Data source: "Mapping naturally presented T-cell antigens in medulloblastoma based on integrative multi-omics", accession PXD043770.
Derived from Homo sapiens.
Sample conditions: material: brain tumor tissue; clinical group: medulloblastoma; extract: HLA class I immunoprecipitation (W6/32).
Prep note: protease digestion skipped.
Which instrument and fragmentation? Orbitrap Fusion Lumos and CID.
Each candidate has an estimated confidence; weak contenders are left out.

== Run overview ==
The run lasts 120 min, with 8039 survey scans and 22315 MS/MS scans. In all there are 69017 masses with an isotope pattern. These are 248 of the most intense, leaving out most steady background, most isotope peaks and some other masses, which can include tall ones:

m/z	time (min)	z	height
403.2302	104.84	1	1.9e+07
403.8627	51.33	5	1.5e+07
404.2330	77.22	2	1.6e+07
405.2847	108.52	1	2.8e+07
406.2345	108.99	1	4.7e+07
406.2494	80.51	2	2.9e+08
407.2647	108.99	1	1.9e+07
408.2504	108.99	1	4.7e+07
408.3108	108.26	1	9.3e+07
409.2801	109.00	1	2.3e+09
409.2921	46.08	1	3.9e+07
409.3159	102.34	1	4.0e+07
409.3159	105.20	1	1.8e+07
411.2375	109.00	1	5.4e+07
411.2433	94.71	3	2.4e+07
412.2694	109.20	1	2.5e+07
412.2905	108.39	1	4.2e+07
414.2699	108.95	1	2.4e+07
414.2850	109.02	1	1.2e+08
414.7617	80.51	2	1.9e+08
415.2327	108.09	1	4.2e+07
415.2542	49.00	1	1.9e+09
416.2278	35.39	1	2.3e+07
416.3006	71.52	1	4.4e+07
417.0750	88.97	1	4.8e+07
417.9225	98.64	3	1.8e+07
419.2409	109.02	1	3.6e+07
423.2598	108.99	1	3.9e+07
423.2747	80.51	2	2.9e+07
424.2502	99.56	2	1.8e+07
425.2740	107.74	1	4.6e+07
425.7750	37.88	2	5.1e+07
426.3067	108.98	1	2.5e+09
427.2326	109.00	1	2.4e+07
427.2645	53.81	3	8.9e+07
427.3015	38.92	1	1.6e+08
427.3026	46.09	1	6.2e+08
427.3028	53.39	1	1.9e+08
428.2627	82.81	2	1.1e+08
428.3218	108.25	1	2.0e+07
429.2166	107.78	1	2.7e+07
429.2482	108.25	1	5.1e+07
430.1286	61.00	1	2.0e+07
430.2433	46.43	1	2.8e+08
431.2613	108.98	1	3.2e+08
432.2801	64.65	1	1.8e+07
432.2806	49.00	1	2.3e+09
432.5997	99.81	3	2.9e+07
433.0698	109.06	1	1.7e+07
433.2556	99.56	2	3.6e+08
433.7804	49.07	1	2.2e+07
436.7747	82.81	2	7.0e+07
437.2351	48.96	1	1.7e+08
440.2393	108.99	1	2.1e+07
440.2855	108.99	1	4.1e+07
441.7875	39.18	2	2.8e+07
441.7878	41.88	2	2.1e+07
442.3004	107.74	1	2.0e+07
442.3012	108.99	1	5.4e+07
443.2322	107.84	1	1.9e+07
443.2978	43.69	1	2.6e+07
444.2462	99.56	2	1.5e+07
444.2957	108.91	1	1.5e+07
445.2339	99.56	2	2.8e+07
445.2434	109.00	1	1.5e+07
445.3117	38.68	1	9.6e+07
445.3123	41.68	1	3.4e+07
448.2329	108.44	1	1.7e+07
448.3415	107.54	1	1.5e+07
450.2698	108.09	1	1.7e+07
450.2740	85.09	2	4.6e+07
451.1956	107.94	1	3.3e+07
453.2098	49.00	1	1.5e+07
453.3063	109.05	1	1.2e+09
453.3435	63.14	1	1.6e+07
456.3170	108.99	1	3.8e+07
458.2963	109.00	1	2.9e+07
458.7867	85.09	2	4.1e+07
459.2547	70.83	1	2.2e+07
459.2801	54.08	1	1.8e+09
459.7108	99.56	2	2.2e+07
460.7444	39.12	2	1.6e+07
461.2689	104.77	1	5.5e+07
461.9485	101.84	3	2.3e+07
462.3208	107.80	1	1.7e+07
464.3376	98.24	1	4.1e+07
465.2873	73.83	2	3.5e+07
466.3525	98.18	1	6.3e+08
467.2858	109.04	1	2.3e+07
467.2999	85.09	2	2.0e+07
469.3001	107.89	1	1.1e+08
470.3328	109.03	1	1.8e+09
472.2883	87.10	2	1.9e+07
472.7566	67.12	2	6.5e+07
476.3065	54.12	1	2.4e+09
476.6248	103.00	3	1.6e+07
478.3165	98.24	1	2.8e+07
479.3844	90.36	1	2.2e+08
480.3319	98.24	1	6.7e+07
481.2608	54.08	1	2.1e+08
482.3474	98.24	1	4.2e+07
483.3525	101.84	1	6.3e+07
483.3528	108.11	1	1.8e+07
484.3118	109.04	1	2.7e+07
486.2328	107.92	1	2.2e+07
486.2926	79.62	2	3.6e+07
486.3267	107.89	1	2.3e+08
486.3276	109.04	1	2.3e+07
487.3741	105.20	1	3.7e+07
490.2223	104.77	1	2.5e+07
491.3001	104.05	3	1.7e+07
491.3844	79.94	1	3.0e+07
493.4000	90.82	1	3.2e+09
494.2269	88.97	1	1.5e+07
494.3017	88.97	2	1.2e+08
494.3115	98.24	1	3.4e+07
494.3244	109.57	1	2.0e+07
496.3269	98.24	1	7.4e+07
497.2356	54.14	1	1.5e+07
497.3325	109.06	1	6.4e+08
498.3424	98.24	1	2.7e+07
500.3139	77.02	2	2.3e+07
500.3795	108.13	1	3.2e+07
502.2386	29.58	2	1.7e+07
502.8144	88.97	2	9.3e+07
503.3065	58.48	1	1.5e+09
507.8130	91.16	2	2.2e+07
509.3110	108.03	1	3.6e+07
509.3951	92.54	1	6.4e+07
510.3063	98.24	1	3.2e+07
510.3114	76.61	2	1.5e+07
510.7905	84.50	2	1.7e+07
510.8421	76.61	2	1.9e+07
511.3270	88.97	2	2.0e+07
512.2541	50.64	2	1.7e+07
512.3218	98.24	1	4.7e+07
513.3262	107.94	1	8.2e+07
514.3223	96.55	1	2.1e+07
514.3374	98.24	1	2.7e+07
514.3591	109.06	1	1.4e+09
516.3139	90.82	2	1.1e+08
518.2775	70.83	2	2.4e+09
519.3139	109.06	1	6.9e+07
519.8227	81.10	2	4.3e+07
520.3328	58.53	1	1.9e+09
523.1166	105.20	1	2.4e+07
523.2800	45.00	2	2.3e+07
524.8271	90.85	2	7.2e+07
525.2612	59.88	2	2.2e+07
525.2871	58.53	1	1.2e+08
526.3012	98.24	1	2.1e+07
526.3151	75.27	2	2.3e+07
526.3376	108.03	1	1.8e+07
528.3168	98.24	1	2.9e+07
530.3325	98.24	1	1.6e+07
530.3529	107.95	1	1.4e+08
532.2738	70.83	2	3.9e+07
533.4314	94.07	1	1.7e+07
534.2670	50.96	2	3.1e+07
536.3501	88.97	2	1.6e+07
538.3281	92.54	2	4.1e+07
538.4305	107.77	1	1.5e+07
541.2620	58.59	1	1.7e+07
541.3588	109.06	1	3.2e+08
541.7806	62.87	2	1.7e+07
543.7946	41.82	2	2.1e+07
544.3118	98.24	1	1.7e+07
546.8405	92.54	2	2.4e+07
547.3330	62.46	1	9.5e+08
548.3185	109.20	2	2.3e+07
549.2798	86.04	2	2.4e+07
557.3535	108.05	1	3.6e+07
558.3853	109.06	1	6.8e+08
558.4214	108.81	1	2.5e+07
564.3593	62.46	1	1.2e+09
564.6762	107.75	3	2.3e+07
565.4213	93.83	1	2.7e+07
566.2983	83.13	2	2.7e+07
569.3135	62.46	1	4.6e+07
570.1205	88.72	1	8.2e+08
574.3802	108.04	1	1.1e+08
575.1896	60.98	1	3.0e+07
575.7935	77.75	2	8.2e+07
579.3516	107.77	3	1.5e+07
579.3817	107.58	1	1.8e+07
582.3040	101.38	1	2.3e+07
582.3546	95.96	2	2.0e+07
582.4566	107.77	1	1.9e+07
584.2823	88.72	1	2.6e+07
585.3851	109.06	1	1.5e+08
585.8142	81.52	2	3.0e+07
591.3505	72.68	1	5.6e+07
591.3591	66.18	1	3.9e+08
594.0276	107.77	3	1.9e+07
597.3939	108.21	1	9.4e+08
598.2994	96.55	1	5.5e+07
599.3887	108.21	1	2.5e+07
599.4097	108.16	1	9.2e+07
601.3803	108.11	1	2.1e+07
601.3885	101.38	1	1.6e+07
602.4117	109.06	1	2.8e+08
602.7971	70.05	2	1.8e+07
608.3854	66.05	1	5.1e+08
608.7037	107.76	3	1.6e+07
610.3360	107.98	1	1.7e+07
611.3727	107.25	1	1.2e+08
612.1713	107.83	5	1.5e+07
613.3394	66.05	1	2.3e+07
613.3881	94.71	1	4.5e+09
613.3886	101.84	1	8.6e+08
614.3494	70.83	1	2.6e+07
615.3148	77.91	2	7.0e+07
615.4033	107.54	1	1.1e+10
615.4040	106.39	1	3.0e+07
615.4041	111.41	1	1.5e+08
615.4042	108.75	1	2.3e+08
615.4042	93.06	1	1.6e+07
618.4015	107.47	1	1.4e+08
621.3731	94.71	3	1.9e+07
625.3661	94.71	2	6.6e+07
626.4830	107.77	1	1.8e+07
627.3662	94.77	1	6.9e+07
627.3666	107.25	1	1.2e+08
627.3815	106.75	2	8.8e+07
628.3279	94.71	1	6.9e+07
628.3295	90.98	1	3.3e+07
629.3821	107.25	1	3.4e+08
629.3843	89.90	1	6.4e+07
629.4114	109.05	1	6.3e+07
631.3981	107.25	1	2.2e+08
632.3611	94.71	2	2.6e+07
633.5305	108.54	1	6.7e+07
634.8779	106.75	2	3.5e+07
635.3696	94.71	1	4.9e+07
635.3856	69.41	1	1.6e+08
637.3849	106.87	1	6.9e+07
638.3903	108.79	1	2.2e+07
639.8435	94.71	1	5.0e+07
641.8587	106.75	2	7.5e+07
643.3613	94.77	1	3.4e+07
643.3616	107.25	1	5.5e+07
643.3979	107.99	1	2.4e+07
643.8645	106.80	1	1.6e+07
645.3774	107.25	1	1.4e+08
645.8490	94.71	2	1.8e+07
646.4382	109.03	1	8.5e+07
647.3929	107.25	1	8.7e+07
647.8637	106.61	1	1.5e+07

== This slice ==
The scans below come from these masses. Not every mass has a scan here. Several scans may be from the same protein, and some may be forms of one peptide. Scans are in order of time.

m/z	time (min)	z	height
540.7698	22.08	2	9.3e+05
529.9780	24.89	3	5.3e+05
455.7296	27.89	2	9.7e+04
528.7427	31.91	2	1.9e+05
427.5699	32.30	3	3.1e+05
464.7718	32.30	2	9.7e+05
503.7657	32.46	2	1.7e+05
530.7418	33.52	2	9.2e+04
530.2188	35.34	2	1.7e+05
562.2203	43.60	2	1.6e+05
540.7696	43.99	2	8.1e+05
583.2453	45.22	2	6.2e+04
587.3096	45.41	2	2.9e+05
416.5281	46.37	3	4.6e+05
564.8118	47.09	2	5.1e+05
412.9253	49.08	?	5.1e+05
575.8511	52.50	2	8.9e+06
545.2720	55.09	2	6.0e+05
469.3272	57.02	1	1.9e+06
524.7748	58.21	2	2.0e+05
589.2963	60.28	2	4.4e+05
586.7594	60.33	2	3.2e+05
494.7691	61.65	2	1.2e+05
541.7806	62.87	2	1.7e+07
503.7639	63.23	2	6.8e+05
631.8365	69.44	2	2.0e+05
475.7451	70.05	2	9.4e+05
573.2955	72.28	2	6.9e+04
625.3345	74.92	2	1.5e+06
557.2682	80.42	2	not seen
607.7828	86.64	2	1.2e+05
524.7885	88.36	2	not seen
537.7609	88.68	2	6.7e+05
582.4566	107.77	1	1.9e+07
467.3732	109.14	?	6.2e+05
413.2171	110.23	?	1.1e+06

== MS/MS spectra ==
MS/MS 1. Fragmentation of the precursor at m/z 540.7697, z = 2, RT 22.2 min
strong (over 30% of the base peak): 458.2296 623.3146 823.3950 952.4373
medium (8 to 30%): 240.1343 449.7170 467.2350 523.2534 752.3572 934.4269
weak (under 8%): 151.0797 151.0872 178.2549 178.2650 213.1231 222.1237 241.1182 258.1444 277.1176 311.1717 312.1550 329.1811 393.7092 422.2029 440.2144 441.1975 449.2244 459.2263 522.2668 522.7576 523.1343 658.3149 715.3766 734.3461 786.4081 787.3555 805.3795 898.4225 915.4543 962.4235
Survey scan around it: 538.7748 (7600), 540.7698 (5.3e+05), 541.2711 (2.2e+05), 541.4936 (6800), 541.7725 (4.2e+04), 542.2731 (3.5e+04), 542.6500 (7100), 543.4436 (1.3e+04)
ID: KEAETRAEF (prob. 99%)
Matched peaks: 522.2668 is y4 | 623.3146 is y5 | 752.3572 is y6 | 823.3950 is y7 | 952.4373 is y8 | 258.1444 is b2 | 329.1811 is b3 | 458.2296 is b4 | 715.3766 is b6 | 786.4081 is b7 | 393.7092 is b7 2+ | 915.4543 is b8 | 277.1176 is y2-H2O | 734.3461 is y6-H2O | 805.3795 is y7-H2O | 934.4269 is y8-H2O | 240.1343 is b2-H2O | 241.1182 is b2-NH3 | 311.1717 is b3-H2O | 440.2144 is b4-H2O | 441.1975 is b4-NH3 | 898.4225 is b8-NH3 | 449.2244 is b8-H2O 2+ | 449.7170 is b8-NH3 2+

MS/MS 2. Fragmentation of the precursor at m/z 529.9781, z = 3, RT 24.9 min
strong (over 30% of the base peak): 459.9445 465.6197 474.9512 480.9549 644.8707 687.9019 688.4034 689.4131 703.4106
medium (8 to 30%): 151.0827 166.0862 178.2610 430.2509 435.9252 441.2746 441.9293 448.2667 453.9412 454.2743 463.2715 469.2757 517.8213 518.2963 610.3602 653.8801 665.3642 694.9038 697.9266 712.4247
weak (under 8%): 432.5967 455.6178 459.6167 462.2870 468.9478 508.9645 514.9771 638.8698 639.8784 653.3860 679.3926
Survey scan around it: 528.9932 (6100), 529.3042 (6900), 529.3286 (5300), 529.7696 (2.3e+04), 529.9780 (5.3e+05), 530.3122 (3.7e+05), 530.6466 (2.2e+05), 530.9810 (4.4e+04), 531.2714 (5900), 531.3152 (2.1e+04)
ID: GRVIRGQRKGAGSVF (prob. 60%); alternatively something else (prob. 40%)
Matched peaks: 166.0862 is y1 | 665.3642 is y7 | 687.9019 is y13 2+ | 462.2870 is b8 2+ | 679.3926 is y13-NH3 2+ | 517.8213 is b9-NH3 2+ | 610.3602 is b12-NH3 2+ | 653.3860 is b13-H2O 2+ | 653.8801 is b13-NH3 2+ | 703.4106 is b14-NH3 2+ | 688.4034 is y13 2+ isotope

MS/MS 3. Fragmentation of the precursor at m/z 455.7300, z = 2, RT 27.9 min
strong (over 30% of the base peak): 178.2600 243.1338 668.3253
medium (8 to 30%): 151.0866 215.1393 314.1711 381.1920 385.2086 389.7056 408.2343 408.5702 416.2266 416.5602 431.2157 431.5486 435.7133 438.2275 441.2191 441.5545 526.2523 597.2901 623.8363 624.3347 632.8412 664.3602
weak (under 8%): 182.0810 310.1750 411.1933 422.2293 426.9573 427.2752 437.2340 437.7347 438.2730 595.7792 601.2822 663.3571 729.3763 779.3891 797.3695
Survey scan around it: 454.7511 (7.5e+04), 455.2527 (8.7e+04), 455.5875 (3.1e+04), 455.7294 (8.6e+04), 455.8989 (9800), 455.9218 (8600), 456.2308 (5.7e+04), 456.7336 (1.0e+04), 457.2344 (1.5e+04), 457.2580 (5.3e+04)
ID: LEAASEKY (prob. 99%)
Matched peaks: 182.0810 is y1 | 310.1750 is y2 | 526.2523 is y4 | 597.2901 is y5 | 668.3253 is y6 | 797.3695 is y7 | 243.1338 is b2 | 314.1711 is b3 | 385.2086 is b4 | 601.2822 is b6 | 729.3763 is b7 | 215.1393 is a2

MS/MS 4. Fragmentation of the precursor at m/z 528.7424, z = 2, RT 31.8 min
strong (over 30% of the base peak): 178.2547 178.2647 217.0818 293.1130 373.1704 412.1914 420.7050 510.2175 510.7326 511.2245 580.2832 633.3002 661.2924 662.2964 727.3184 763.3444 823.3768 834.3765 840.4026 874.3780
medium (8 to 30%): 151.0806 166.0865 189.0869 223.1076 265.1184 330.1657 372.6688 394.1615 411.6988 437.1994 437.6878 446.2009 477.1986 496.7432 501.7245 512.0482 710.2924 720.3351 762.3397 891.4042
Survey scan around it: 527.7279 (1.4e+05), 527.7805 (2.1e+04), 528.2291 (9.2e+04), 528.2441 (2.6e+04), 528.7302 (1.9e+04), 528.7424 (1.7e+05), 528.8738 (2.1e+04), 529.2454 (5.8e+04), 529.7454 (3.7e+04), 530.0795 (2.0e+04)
ID: SEIM[Oxidation]RSNGF (prob. 99%)
Matched peaks: 166.0865 is y1 | 223.1076 is y2 | 580.2832 is y5 | 727.3184 is y6 | 840.4026 is y7 | 420.7050 is y7 2+ | 217.0818 is b2 | 330.1657 is b3 | 477.1986 is b4 | 633.3002 is b5 | 720.3351 is b6 | 834.3765 is b7 | 891.4042 is b8 | 446.2009 is b8 2+ | 710.2924 is y6-NH3 | 823.3768 is y7-NH3 | 411.6988 is y7-H2O 2+ | 412.1914 is y7-NH3 2+ | 874.3780 is b8-NH3 | 437.1994 is b8-H2O 2+ | 437.6878 is b8-NH3 2+ | 189.0869 is a2 | 496.7432 is parent-CH4SO 2+

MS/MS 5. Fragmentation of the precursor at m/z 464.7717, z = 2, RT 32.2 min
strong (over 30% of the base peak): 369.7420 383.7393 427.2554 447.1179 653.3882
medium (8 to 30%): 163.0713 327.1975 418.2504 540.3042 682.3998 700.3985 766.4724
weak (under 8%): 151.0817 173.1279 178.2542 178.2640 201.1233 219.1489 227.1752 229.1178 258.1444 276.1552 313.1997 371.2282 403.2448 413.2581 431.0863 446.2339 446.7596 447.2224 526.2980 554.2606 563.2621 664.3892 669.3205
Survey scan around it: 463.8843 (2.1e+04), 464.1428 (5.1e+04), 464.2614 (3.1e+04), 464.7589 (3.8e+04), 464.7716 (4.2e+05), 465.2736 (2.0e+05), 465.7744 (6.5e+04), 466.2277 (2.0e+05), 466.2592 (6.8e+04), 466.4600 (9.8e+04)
ID: FVRHILSG (prob. 99%)
Matched peaks: 163.0713 is y2 | 276.1552 is y3 | 526.2980 is y5 | 682.3998 is y6 | 403.2448 is b3 | 540.3042 is b4 | 653.3882 is b5 | 327.1975 is b5 2+ | 766.4724 is b6 | 383.7393 is b6 2+ | 427.2554 is b7 2+ | 258.1444 is y3-H2O | 371.2282 is y4-H2O | 664.3892 is y6-H2O | 418.2504 is b7-H2O 2+ | 219.1489 is a2 | 173.1279 is internal-LS-CO | 201.1233 is internal-LS | 227.1752 is internal-IL

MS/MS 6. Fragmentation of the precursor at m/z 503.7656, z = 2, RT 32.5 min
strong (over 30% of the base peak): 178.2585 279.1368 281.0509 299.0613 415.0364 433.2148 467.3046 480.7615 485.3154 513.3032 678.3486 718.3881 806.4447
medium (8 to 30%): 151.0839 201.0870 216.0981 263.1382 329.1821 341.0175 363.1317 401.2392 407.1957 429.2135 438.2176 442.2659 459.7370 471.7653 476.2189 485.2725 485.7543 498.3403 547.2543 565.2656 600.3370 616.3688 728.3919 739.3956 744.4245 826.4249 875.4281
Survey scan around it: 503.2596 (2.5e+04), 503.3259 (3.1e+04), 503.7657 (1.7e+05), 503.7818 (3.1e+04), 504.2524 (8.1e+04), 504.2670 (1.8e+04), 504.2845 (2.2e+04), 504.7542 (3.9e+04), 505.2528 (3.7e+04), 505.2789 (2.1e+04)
ID: AEKIASQM[Oxidation]I (prob. 99%)
Matched peaks: 279.1368 is y2 | 407.1957 is y3 | 565.2656 is y5 | 678.3486 is y6 | 806.4447 is y7 | 201.0870 is b2 | 329.1821 is b3 | 442.2659 is b4 | 513.3032 is b5 | 600.3370 is b6 | 728.3919 is b7 | 875.4281 is b8 | 438.2176 is b8 2+ | 476.2189 is y4-H2O | 547.2543 is y5-H2O | 459.7370 is y8-NH3 2+ | 429.2135 is b8-H2O 2+ | 471.7653 is parent-CH4SO 2+ | 363.1317 is internal-SQM[Oxidation]

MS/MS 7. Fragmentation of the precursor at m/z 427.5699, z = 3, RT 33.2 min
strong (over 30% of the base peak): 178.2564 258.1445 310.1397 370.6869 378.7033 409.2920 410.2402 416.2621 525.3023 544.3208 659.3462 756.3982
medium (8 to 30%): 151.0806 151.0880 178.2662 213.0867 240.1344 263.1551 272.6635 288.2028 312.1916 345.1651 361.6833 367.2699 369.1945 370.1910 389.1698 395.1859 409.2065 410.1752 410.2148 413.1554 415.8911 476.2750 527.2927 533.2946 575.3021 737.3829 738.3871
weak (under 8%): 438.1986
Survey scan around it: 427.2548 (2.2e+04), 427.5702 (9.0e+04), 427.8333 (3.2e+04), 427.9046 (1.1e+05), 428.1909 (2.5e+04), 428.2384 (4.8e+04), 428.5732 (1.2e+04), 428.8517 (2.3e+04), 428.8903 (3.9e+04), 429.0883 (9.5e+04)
ID: KEGIPPDQQRL (prob. 98%)
Matched peaks: 288.2028 is y2 | 416.2621 is y3 | 544.3208 is y4 | 272.6635 is y4 2+ | 659.3462 is y5 | 756.3982 is y6 | 378.7033 is y6 2+ | 258.1445 is b2 | 525.3023 is b5 | 263.1551 is b5 2+ | 737.3829 is b7 | 369.1945 is b7 2+ | 575.3021 is b10 2+ | 527.2927 is y4-NH3 | 738.3871 is y6-H2O | 370.1910 is y6-NH3 2+ | 240.1344 is b2-H2O | 410.2402 is b4-H2O | 213.0867 is internal-PD | 310.1397 is internal-PPD | 438.1986 is internal-PPDQ

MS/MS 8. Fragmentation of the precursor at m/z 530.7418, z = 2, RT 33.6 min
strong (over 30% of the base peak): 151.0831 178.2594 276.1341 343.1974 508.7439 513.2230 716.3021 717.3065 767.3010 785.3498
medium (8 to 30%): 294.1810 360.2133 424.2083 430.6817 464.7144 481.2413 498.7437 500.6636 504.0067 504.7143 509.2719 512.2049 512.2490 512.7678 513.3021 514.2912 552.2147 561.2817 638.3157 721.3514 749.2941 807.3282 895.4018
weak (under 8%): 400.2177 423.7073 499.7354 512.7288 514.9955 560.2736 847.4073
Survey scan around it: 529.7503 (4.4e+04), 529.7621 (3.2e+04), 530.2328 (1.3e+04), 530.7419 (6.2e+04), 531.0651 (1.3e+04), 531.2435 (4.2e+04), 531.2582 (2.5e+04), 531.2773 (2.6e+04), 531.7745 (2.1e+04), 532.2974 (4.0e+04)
ID: FQM[Oxidation]ESQKF (prob. 98%)
Matched peaks: 294.1810 is y2 | 509.2719 is y4 | 638.3157 is y5 | 785.3498 is y6 | 276.1341 is b2 | 552.2147 is b4 | 767.3010 is b6 | 895.4018 is b7 | 721.3514 is y6-CH4SO | 749.2941 is b6-H2O | 498.7437 is parent-CH4SO 2+

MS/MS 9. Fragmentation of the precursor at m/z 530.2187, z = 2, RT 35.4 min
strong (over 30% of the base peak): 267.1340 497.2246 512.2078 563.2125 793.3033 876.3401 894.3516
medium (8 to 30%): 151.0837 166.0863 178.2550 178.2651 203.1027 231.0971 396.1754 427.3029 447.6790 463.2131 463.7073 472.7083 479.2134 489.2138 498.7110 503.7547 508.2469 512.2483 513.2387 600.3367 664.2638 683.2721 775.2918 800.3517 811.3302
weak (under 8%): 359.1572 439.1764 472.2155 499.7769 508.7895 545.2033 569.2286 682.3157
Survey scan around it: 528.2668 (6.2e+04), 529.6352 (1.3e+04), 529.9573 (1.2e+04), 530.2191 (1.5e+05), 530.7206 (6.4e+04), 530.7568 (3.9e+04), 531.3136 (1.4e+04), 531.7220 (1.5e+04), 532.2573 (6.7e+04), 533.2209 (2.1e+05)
ID: TEQGM[Oxidation]TETF (prob. 99%)
Matched peaks: 166.0863 is y1 | 267.1340 is y2 | 396.1754 is y3 | 497.2246 is y4 | 231.0971 is b2 | 359.1572 is b3 | 563.2125 is b5 | 664.2638 is b6 | 793.3033 is b7 | 894.3516 is b8 | 479.2134 is y4-H2O | 683.2721 is y6-H2O | 811.3302 is y7-H2O | 545.2033 is b5-H2O | 775.2918 is b7-H2O | 876.3401 is b8-H2O | 203.1027 is a2

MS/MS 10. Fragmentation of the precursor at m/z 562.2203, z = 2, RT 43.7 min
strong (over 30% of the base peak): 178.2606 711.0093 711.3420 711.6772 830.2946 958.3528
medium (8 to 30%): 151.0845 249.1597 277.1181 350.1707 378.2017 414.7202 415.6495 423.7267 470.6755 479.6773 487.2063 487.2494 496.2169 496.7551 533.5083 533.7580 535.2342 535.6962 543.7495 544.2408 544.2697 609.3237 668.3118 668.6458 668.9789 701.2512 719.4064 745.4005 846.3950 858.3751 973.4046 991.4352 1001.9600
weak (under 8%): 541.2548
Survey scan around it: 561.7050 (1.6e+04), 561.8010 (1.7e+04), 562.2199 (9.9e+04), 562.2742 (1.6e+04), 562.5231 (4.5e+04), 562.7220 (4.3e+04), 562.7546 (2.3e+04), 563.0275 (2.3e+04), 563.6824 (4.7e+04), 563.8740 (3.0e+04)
ID: HEFDGDEQF (prob. 90%)
Matched peaks: 701.2512 is b6 | 830.2946 is b7 | 415.6495 is b7 2+ | 958.3528 is b8 | 479.6773 is b8 2+ | 277.1181 is y2-NH3 | 470.6755 is b8-H2O 2+

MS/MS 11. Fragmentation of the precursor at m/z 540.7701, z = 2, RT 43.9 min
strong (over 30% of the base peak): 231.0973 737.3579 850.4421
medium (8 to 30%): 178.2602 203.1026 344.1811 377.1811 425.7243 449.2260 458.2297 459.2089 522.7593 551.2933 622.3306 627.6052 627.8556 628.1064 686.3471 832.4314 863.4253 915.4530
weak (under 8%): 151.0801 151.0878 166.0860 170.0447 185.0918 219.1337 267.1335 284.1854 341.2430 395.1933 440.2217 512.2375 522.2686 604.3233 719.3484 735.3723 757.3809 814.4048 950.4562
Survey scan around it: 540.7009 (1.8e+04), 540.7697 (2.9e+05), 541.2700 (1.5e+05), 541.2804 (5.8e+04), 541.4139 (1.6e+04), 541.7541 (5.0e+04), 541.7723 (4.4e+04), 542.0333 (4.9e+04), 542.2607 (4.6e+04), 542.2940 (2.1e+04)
ID: TEIDARAGTF (prob. 99%)
Matched peaks: 166.0860 is y1 | 267.1335 is y2 | 395.1933 is y4 | 551.2933 is y5 | 622.3306 is y6 | 737.3579 is y7 | 850.4421 is y8 | 425.7243 is y8 2+ | 231.0973 is b2 | 344.1811 is b3 | 459.2089 is b4 | 686.3471 is b6 | 757.3809 is b7 | 814.4048 is b8 | 915.4530 is b9 | 458.2297 is b9 2+ | 377.1811 is y4-H2O | 604.3233 is y6-H2O | 719.3484 is y7-H2O | 832.4314 is y8-H2O | 512.2375 is b5-H2O | 449.2260 is b9-H2O 2+ | 203.1026 is a2

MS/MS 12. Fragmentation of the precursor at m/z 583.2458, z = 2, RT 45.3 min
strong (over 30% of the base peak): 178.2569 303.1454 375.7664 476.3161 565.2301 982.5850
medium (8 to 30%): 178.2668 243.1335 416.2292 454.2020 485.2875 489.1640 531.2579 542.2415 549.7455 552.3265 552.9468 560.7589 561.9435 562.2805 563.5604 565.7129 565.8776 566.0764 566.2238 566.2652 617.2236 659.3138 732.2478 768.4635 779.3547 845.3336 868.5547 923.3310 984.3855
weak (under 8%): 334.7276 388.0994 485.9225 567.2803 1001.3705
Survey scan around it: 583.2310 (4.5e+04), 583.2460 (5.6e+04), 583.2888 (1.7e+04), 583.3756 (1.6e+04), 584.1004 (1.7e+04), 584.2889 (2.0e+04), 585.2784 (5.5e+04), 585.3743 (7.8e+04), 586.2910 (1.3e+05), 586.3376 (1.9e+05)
ID: EETM[Oxidation]QDIHF (prob. 99%)
Matched peaks: 303.1454 is y2 | 416.2292 is y3 | 531.2579 is y4 | 659.3138 is y5 | 454.2020 is y7 2+ | 489.1640 is b4-H2O | 617.2236 is b5-H2O | 732.2478 is b6-H2O | 845.3336 is b7-H2O

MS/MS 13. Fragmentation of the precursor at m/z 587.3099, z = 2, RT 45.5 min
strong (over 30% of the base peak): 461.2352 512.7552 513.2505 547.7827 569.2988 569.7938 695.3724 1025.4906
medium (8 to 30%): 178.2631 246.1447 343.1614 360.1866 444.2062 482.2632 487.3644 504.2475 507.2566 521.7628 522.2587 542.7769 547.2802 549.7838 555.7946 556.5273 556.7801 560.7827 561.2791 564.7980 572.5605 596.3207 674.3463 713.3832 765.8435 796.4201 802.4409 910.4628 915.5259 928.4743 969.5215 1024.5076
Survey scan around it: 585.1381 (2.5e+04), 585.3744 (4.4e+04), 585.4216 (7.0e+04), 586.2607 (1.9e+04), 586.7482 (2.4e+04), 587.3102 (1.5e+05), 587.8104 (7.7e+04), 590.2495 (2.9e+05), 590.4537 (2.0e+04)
ID: EELKNVTNNL (prob. 99%)
Matched peaks: 246.1447 is y2 | 360.1866 is y3 | 461.2352 is y4 | 674.3463 is y6 | 802.4409 is y7 | 915.5259 is y8 | 713.3832 is b6 | 928.4743 is b8 | 521.7628 is b9 2+ | 343.1614 is y3-NH3 | 444.2062 is y4-NH3 | 482.2632 is b4-H2O | 695.3724 is b6-H2O | 796.4201 is b7-H2O | 910.4628 is b8-H2O | 1024.5076 is b9-H2O | 1025.4906 is b9-NH3 | 512.7552 is b9-H2O 2+ | 513.2505 is b9-NH3 2+

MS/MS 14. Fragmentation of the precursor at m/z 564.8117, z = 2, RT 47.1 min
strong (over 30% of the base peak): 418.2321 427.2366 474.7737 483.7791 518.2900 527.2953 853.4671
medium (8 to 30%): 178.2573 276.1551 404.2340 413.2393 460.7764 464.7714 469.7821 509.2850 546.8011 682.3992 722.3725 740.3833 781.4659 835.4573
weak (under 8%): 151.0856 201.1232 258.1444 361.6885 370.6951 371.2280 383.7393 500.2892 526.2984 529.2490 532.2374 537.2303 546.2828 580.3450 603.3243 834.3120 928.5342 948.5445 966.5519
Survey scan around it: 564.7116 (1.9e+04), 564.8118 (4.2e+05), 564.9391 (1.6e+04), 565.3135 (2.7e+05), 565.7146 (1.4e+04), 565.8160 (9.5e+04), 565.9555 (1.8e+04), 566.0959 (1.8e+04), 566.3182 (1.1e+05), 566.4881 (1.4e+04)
Relative to scan 5, the neutral mass is about 200.08 Da heavier. Shared peaks include that scan's y3, y5 and y6. Moved by the same mass, divided by the ion's charge: that scan's b3 to 603.3243 (b5 here), b4 to 740.3833 (b6 here), b5 to 853.4671 (b7 here), b5 2+ to 427.2366 (b7 2+ here), b6 to 966.5519 (b8 here).
ID: EAFVRHILSG (prob. 99%)
Matched peaks: 276.1551 is y3 | 526.2984 is y5 | 682.3992 is y6 | 781.4659 is y7 | 928.5342 is y8 | 464.7714 is y8 2+ | 500.2892 is y9 2+ | 603.3243 is b5 | 740.3833 is b6 | 370.6951 is b6 2+ | 853.4671 is b7 | 427.2366 is b7 2+ | 966.5519 is b8 | 483.7791 is b8 2+ | 527.2953 is b9 2+ | 258.1444 is y3-H2O | 371.2280 is y4-H2O | 722.3725 is b6-H2O | 361.6885 is b6-H2O 2+ | 835.4573 is b7-H2O | 418.2321 is b7-H2O 2+ | 948.5445 is b8-H2O | 474.7737 is b8-H2O 2+ | 518.2900 is b9-H2O 2+ | 201.1232 is internal-LS

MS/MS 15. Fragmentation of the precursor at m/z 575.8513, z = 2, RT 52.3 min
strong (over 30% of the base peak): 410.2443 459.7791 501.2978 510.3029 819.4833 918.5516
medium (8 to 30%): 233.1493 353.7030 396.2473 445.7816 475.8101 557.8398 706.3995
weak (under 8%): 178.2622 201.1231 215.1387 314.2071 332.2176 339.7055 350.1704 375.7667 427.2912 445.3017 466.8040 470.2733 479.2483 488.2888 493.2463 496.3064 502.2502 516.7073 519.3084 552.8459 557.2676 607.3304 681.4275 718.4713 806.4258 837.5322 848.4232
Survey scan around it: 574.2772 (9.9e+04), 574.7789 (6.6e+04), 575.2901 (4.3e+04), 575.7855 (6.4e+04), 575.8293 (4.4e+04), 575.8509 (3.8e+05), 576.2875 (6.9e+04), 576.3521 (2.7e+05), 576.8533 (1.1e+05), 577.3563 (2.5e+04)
ID: AEIRHVLVTL (prob. 99%)
Matched peaks: 233.1493 is y2 | 332.2176 is y3 | 445.3017 is y4 | 681.4275 is y6 | 837.5322 is y7 | 475.8101 is y8 2+ | 470.2733 is b4 | 607.3304 is b5 | 706.3995 is b6 | 353.7030 is b6 2+ | 819.4833 is b7 | 410.2443 is b7 2+ | 918.5516 is b8 | 459.7791 is b8 2+ | 510.3029 is b9 2+ | 215.1387 is y2-H2O | 314.2071 is y3-H2O | 427.2912 is y4-H2O | 466.8040 is y8-H2O 2+ | 501.2978 is b9-H2O 2+ | 201.1231 is internal-VT

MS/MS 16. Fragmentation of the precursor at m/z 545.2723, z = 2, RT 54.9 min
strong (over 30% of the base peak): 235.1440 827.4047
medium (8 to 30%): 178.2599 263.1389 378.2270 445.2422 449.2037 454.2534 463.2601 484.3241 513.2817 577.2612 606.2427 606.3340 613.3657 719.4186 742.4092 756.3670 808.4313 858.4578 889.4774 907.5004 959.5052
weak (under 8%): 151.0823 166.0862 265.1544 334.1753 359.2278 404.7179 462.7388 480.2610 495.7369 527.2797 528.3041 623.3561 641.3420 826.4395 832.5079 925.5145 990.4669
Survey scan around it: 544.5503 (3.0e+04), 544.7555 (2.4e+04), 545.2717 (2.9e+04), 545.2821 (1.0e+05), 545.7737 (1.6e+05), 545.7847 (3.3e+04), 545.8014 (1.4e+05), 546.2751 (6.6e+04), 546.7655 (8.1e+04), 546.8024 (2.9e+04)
ID: VYADQPHIF (prob. 99%)
Matched peaks: 166.0862 is y1 | 513.2817 is y4 | 641.3420 is y5 | 756.3670 is y6 | 827.4047 is y7 | 990.4669 is y8 | 495.7369 is y8 2+ | 263.1389 is b2 | 334.1753 is b3 | 449.2037 is b4 | 577.2612 is b5 | 235.1440 is a2

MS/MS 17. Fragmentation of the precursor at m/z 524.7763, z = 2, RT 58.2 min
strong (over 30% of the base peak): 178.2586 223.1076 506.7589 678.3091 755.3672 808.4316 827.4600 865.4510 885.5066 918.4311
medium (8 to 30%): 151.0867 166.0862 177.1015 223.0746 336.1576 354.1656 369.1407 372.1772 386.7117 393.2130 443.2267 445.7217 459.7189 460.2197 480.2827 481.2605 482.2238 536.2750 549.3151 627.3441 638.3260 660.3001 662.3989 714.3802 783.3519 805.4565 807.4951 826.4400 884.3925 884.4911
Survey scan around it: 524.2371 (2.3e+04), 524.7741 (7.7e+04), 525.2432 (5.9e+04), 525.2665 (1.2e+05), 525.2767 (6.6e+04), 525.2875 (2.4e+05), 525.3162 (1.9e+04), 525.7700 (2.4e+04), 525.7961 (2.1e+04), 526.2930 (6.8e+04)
ID: EEQLRGLGF (prob. 99%)
Matched peaks: 166.0862 is y1 | 223.1076 is y2 | 393.2130 is y4 | 549.3151 is y5 | 662.3989 is y6 | 826.4400 is b7 | 369.1407 is b3-H2O | 482.2238 is b4-H2O | 638.3260 is b5-H2O | 808.4316 is b7-H2O | 865.4510 is b8-H2O

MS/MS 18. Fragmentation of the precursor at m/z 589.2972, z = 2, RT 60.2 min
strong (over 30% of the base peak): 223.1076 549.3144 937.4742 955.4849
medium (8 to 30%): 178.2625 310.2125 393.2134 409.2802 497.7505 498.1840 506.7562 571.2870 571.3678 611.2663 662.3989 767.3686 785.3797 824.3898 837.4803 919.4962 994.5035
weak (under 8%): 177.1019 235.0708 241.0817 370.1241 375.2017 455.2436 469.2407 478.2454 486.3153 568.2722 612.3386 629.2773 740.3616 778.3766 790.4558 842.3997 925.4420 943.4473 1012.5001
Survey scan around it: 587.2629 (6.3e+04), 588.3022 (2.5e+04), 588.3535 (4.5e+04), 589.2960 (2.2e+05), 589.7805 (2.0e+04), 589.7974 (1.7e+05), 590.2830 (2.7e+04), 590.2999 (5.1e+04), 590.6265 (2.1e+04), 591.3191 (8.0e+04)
Relative to scan 17, the neutral mass is about 129.04 Da heavier. Recurring here: that scan's y2, y4, y5 and y6. Shifted by that mass: scan 17's b7 to 955.4849 (b8 here).
ID: EEEQLRGLGF (prob. 99%)
Matched peaks: 223.1076 is y2 | 393.2134 is y4 | 549.3144 is y5 | 662.3989 is y6 | 790.4558 is y7 | 919.4962 is y8 | 629.2773 is b5 | 785.3797 is b6 | 842.3997 is b7 | 955.4849 is b8 | 478.2454 is b8 2+ | 1012.5001 is b9 | 506.7562 is b9 2+ | 375.2017 is y4-H2O | 241.0817 is b2-H2O | 370.1241 is b3-H2O | 498.1840 is b4-H2O | 611.2663 is b5-H2O | 767.3686 is b6-H2O | 824.3898 is b7-H2O | 937.4742 is b8-H2O | 469.2407 is b8-H2O 2+ | 994.5035 is b9-H2O | 497.7505 is b9-H2O 2+

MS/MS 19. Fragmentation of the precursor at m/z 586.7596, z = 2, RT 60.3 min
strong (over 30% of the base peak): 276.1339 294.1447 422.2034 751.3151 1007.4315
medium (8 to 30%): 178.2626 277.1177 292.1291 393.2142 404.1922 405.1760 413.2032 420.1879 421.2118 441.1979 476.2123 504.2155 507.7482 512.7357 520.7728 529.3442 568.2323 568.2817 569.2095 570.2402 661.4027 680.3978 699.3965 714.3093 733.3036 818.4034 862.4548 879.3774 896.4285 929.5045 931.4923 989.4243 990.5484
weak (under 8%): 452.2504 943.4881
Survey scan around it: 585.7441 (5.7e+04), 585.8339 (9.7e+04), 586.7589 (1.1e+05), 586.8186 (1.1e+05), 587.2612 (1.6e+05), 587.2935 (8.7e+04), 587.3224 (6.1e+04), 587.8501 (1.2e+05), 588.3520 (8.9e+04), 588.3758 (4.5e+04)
ID: EESLEYQQF (prob. 99%)
Matched peaks: 294.1447 is y2 | 422.2034 is y3 | 714.3093 is y5 | 751.3151 is b6 | 879.3774 is b7 | 1007.4315 is b8 | 276.1339 is y2-H2O | 277.1177 is y2-NH3 | 404.1922 is y3-H2O | 405.1760 is y3-NH3 | 441.1979 is b4-H2O | 570.2402 is b5-H2O | 733.3036 is b6-H2O | 989.4243 is b8-H2O | 292.1291 is internal-YQ | 420.1879 is internal-YQQ

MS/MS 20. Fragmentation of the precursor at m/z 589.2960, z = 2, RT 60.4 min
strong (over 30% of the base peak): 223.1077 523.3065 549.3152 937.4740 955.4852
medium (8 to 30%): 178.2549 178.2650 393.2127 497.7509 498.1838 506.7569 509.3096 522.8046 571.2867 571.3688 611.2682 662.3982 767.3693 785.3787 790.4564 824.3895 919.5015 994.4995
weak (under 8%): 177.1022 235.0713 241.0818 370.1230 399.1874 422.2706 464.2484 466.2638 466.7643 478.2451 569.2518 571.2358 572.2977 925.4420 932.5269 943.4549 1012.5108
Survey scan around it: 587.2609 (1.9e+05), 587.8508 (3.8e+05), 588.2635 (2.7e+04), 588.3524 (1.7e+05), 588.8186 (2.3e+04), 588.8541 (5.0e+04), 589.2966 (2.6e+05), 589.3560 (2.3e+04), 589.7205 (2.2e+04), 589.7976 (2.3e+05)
Same precursor as scan 18 and at about the same time. The peaks in common include that scan's b9, b9 2+, y2, y4, y5, y6, y7 and y8.
ID: EEEQLRGLGF (prob. 99%)
Matched peaks: 223.1077 is y2 | 393.2127 is y4 | 549.3152 is y5 | 662.3982 is y6 | 790.4564 is y7 | 919.5015 is y8 | 785.3787 is b6 | 955.4852 is b8 | 478.2451 is b8 2+ | 1012.5108 is b9 | 506.7569 is b9 2+ | 241.0818 is b2-H2O | 370.1230 is b3-H2O | 498.1838 is b4-H2O | 611.2682 is b5-H2O | 767.3693 is b6-H2O | 824.3895 is b7-H2O | 937.4740 is b8-H2O | 994.4995 is b9-H2O | 497.7509 is b9-H2O 2+

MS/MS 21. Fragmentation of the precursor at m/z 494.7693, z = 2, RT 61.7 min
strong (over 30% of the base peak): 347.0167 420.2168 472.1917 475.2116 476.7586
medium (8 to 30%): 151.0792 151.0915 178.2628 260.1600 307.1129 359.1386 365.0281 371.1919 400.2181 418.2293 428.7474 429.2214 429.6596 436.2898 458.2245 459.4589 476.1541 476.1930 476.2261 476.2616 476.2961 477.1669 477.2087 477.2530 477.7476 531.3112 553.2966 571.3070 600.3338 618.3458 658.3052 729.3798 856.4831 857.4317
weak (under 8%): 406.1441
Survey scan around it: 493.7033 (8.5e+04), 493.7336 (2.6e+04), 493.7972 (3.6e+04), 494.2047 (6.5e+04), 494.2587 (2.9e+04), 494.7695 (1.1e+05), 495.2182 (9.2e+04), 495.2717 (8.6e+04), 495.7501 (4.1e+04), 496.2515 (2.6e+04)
ID: QEISIGTQI (prob. 95%)
Matched peaks: 260.1600 is y2 | 418.2293 is y4 | 531.3112 is y5 | 618.3458 is y6 | 371.1919 is b3 | 458.2245 is b4 | 571.3070 is b5 | 729.3798 is b7 | 857.4317 is b8 | 400.2181 is y4-H2O | 600.3338 is y6-H2O | 553.2966 is b5-H2O

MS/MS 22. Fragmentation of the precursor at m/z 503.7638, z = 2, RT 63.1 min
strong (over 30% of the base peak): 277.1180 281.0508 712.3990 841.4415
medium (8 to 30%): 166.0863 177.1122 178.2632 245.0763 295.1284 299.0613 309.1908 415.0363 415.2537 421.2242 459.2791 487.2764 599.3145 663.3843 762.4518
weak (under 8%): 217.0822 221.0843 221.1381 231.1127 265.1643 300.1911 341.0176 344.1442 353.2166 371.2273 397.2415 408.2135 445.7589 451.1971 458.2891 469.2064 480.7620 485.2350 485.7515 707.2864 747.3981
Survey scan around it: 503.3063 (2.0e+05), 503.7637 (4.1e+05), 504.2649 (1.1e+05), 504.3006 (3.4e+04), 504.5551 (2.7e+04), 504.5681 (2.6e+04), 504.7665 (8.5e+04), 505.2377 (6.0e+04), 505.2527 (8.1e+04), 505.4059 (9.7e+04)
ID: DEVRVIEF (prob. 99%)
Matched peaks: 166.0863 is y1 | 295.1284 is y2 | 408.2135 is y3 | 663.3843 is y5 | 762.4518 is y6 | 245.0763 is b2 | 344.1442 is b3 | 599.3145 is b5 | 712.3990 is b6 | 841.4415 is b7 | 421.2242 is b7 2+ | 277.1180 is y2-H2O | 217.0822 is a2

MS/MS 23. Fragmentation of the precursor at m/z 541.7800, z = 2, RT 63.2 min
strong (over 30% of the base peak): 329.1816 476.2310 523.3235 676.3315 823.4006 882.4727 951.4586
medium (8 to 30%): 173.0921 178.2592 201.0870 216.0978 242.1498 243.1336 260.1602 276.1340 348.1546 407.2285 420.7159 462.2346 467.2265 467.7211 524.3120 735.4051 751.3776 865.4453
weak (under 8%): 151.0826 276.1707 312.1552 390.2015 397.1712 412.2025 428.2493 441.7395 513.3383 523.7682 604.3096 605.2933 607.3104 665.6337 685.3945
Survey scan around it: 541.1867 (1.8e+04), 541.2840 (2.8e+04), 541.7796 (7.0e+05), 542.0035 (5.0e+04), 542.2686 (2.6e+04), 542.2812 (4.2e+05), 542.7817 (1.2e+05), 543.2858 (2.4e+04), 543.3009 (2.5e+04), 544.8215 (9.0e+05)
ID: AEFKEAFQL (prob. 99%)
Matched peaks: 260.1602 is y2 | 407.2285 is y3 | 607.3104 is y5 | 735.4051 is y6 | 882.4727 is y7 | 441.7395 is y7 2+ | 201.0870 is b2 | 348.1546 is b3 | 605.2933 is b5 | 676.3315 is b6 | 823.4006 is b7 | 412.2025 is b7 2+ | 951.4586 is b8 | 476.2310 is b8 2+ | 242.1498 is y2-H2O | 243.1336 is y2-NH3 | 390.2015 is y3-NH3 | 865.4453 is y7-NH3 | 467.2265 is b8-H2O 2+ | 467.7211 is b8-NH3 2+ | 173.0921 is a2 | 276.1340 is internal-FQ | 276.1707 is internal-FK | 329.1816 is internal-KEA

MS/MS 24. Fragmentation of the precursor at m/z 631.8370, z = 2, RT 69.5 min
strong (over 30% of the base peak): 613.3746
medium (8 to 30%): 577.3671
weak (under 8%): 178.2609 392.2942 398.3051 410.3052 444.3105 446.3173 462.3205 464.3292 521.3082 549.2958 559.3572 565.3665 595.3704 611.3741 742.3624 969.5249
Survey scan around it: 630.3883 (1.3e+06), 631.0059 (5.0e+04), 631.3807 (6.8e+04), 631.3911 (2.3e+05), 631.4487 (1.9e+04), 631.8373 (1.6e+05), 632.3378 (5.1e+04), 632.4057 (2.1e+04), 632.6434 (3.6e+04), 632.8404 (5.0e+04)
ID: AEDIEALKVQF (prob. 90%)
Matched peaks: 521.3082 is y4 | 742.3624 is b7 | 969.5249 is b9 | 549.2958 is b10 2+

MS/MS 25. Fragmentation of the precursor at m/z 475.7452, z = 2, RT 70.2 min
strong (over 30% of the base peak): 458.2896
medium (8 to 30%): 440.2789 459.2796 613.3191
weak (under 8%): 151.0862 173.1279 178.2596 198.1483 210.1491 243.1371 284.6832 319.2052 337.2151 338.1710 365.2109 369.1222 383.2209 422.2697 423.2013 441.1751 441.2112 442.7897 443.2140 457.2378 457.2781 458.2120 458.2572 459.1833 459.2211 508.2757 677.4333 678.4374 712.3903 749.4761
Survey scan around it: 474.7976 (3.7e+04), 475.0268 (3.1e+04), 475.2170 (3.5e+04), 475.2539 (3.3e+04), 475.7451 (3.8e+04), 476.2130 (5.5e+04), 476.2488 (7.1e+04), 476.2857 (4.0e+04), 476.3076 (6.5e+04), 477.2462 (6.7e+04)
ID: DEVVGIVGY (prob. 90%)
Matched peaks: 338.1710 is y3 | 508.2757 is y5 | 443.2140 is b4 | 613.3191 is b6 | 712.3903 is b7

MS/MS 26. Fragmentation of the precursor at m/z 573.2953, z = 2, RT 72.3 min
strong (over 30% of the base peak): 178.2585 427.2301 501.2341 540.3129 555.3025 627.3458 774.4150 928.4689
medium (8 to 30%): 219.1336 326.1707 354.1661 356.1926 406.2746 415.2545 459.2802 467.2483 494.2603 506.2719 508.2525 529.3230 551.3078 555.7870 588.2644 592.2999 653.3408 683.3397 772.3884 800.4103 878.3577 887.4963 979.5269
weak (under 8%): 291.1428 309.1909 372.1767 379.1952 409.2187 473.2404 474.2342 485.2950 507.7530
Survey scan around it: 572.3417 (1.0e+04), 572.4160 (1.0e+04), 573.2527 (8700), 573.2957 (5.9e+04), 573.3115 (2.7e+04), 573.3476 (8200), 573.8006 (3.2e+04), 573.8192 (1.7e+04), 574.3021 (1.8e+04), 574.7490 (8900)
ID: EEIFSLAHSL (prob. 99%)
Matched peaks: 219.1336 is y2 | 356.1926 is y3 | 427.2301 is y4 | 540.3129 is y5 | 627.3458 is y6 | 774.4150 is y7 | 887.4963 is y8 | 372.1767 is b3 | 507.7530 is b9 2+ | 409.2187 is y4-H2O | 354.1661 is b3-H2O | 501.2341 is b4-H2O | 588.2644 is b5-H2O | 772.3884 is b7-H2O
Likely also present: RYSVFFQSL, charge 2, m/z 573.80; its peaks: 494.2603 is y4 | 506.2719 is b4 | 653.3408 is b5 | 800.4103 is b6 | 928.4689 is b7

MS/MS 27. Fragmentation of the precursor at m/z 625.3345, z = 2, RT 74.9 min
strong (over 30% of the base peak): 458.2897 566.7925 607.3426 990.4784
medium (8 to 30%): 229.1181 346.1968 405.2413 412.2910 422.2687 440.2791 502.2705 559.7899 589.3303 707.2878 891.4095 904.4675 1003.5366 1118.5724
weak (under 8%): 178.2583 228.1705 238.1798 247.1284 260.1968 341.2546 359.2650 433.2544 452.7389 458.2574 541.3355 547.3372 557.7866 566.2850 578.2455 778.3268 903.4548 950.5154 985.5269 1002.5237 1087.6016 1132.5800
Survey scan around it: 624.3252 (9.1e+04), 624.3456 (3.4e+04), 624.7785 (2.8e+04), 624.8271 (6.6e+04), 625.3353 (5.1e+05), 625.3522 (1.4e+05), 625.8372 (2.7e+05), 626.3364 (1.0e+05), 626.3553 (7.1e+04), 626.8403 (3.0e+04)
ID: GEIDYEAIVKL (prob. 99%)
Matched peaks: 260.1968 is y2 | 359.2650 is y3 | 950.5154 is y8 | 578.2455 is b5 | 707.2878 is b6 | 778.3268 is b7 | 891.4095 is b8 | 990.4784 is b9 | 1118.5724 is b10 | 559.7899 is b10 2+ | 341.2546 is y3-H2O | 412.2910 is internal-AIVK

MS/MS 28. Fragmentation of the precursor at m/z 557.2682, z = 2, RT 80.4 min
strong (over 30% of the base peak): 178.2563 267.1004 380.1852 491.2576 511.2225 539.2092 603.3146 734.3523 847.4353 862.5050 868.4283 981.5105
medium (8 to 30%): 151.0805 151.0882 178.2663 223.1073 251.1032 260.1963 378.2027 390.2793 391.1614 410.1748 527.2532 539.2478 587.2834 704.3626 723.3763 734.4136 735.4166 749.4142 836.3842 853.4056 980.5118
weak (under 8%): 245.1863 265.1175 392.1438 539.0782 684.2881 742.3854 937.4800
ID: NEFPVFITM[Oxidation] (prob. 99%)
Matched peaks: 267.1004 is y2 | 380.1852 is y3 | 527.2532 is y4 | 723.3763 is y6 | 391.1614 is b3 | 587.2834 is b5 | 734.3523 is b6 | 847.4353 is b7
Likely also present: TYLPQTYII, charge 2, m/z 556.31; its peaks: 245.1863 is y2 | 265.1175 is b2 | 378.2027 is b3 | 603.3146 is b5 | 704.3626 is b6 | 734.4136 is y6 | 980.5118 is b8

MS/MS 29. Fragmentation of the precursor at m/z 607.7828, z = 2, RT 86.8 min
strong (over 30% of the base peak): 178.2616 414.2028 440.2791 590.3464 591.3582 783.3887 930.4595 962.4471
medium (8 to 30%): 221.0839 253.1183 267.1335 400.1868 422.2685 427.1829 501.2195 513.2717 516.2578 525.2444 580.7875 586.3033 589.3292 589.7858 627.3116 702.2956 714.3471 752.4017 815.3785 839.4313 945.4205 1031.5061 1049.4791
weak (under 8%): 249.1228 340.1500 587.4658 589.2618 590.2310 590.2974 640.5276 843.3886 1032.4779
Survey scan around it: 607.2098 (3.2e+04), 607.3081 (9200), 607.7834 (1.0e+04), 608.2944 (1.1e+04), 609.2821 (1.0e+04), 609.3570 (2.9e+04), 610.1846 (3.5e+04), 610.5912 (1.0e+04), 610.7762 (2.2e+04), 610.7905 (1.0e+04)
ID: EEIESNLFSF (prob. 99%)
Matched peaks: 253.1183 is y2 | 400.1868 is y3 | 513.2717 is y4 | 627.3116 is y5 | 714.3471 is y6 | 843.3886 is y7 | 501.2195 is b4 | 702.2956 is b6 | 815.3785 is b7 | 962.4471 is b8 | 1049.4791 is b9 | 945.4205 is b8-NH3

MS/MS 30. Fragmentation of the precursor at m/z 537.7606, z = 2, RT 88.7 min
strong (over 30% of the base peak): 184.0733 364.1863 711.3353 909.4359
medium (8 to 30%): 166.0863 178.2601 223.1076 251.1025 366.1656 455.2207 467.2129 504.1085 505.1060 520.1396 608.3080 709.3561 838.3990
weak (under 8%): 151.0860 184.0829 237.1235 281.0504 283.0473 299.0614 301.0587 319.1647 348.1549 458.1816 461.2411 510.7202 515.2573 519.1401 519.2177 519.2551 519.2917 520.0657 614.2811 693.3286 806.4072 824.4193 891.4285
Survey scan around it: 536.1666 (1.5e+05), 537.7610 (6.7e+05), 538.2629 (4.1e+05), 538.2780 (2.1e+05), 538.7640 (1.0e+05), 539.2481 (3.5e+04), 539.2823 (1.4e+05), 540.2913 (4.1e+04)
ID: SYLPFTEAF (prob. 99%)
Matched peaks: 166.0863 is y1 | 237.1235 is y2 | 366.1656 is y3 | 467.2129 is y4 | 614.2811 is y5 | 711.3353 is y6 | 824.4193 is y7 | 251.1025 is b2 | 364.1863 is b3 | 461.2411 is b4 | 608.3080 is b5 | 709.3561 is b6 | 838.3990 is b7 | 909.4359 is b8 | 348.1549 is y3-H2O | 693.3286 is y6-H2O | 806.4072 is y7-H2O | 891.4285 is b8-H2O | 223.1076 is a2

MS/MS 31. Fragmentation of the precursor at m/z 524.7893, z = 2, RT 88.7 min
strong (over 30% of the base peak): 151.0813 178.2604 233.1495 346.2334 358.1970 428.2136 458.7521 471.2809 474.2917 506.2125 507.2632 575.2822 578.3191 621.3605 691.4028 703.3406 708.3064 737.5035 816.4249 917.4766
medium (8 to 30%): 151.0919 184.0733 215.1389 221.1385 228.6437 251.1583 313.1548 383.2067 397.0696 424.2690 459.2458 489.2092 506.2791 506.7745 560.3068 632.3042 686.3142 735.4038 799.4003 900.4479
ID: AELNFGAITL (prob. 99%)
Matched peaks: 233.1495 is y2 | 346.2334 is y3 | 474.2917 is y5 | 621.3605 is y6 | 735.4038 is y7 | 428.2136 is b4 | 575.2822 is b5 | 632.3042 is b6 | 703.3406 is b7 | 816.4249 is b8 | 917.4766 is b9 | 215.1389 is y2-H2O | 686.3142 is b7-NH3 | 799.4003 is b8-NH3 | 900.4479 is b9-NH3

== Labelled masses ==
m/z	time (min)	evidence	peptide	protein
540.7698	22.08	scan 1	KEAETRAEF	TPM4 (or a close relative)
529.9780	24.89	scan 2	GRVIRGQRKGAGSVF (uncertain)	RPL8, if the peptide is right
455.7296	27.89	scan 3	LEAASEKY	TPM4
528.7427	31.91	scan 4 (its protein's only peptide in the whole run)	SEIM[Oxidation]RSNGF	PXDC1 (rests on one peptide)
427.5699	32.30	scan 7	KEGIPPDQQRL	UBA52 (or a close relative)
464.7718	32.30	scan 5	FVRHILSG	MYL6
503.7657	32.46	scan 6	AEKIASQM[Oxidation]I	COPS4
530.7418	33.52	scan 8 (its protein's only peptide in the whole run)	FQM[Oxidation]ESQKF	CUL3 (rests on one peptide)
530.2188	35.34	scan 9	TEQGM[Oxidation]TETF	RTCB
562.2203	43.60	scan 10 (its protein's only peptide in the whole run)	HEFDGDEQF	HLA-DQA1 (rests on one peptide)
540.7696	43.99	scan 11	TEIDARAGTF	SPTAN1
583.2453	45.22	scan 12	EETM[Oxidation]QDIHF	IFIT1
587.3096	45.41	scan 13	EELKNVTNNL	TPM4 (or a close relative)
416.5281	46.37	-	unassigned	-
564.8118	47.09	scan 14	EAFVRHILSG	MYL6
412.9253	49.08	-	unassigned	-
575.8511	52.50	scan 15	AEIRHVLVTL	MYL6
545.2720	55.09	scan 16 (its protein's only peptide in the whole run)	VYADQPHIF	ABHD4 (rests on one peptide)
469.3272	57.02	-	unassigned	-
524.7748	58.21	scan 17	EEQLRGLGF	CD209
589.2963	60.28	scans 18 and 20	EEEQLRGLGF	CD209
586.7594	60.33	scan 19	EESLEYQQF	SPTAN1
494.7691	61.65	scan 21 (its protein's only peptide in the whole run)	QEISIGTQI	PANX1 (rests on one peptide)
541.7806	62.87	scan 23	AEFKEAFQL	MYL6
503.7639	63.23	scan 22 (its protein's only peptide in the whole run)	DEVRVIEF	ERMN (rests on one peptide)
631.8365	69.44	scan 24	AEDIEALKVQF	TMCC3
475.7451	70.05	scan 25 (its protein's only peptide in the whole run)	DEVVGIVGY	NT5E (rests on one peptide)
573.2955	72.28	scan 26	EEIFSLAHSL	IPO7
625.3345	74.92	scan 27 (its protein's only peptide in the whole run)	GEIDYEAIVKL	PSMC6 (rests on one peptide)
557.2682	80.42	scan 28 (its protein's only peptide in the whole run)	NEFPVFITM[Oxidation]	CNTN1 (rests on one peptide)
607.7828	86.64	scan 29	EEIESNLFSF	SELENON
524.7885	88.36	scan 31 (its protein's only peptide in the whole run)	AELNFGAITL	ASL (rests on one peptide)
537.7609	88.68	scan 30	SYLPFTEAF	SELENON
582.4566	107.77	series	probably a PEG-type polymer or detergent, one of a series 44.026 Da apart in neutral mass	-
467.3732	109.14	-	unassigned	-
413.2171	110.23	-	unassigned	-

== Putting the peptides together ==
- Scans 1, 3 and 13: 3 peptides of Tropomyosin alpha-4 chain (TPM4, P67936). These scans cover residues 159-168, 171-178 and 197-205 of its 248 residues. 2 of the peptides could also come from a close relative.
- Scans 5, 14, 15 and 23: 4 peptides of Myosin light polypeptide 6 (MYL6, P60660). These scans cover residues 10-18, 107-116 and 142-151 of its 151 residues.
- Scans 11 and 19: 2 peptides of Spectrin alpha chain, non-erythrocytic 1 (SPTAN1, Q13813). These scans cover residues 1386-1395 and 1867-1875 of its 2472 residues.
- Scans 17, 18 and 20: 2 peptides of CD209 antigen (CD209, Q9NNX6). These scans cover residues 16-25 of its 404 residues.
- Scans 29 and 30: 2 peptides of Selenoprotein N (SELENON, Q9NZV5). These scans cover residues 429-437 and 552-561 of its 590 residues.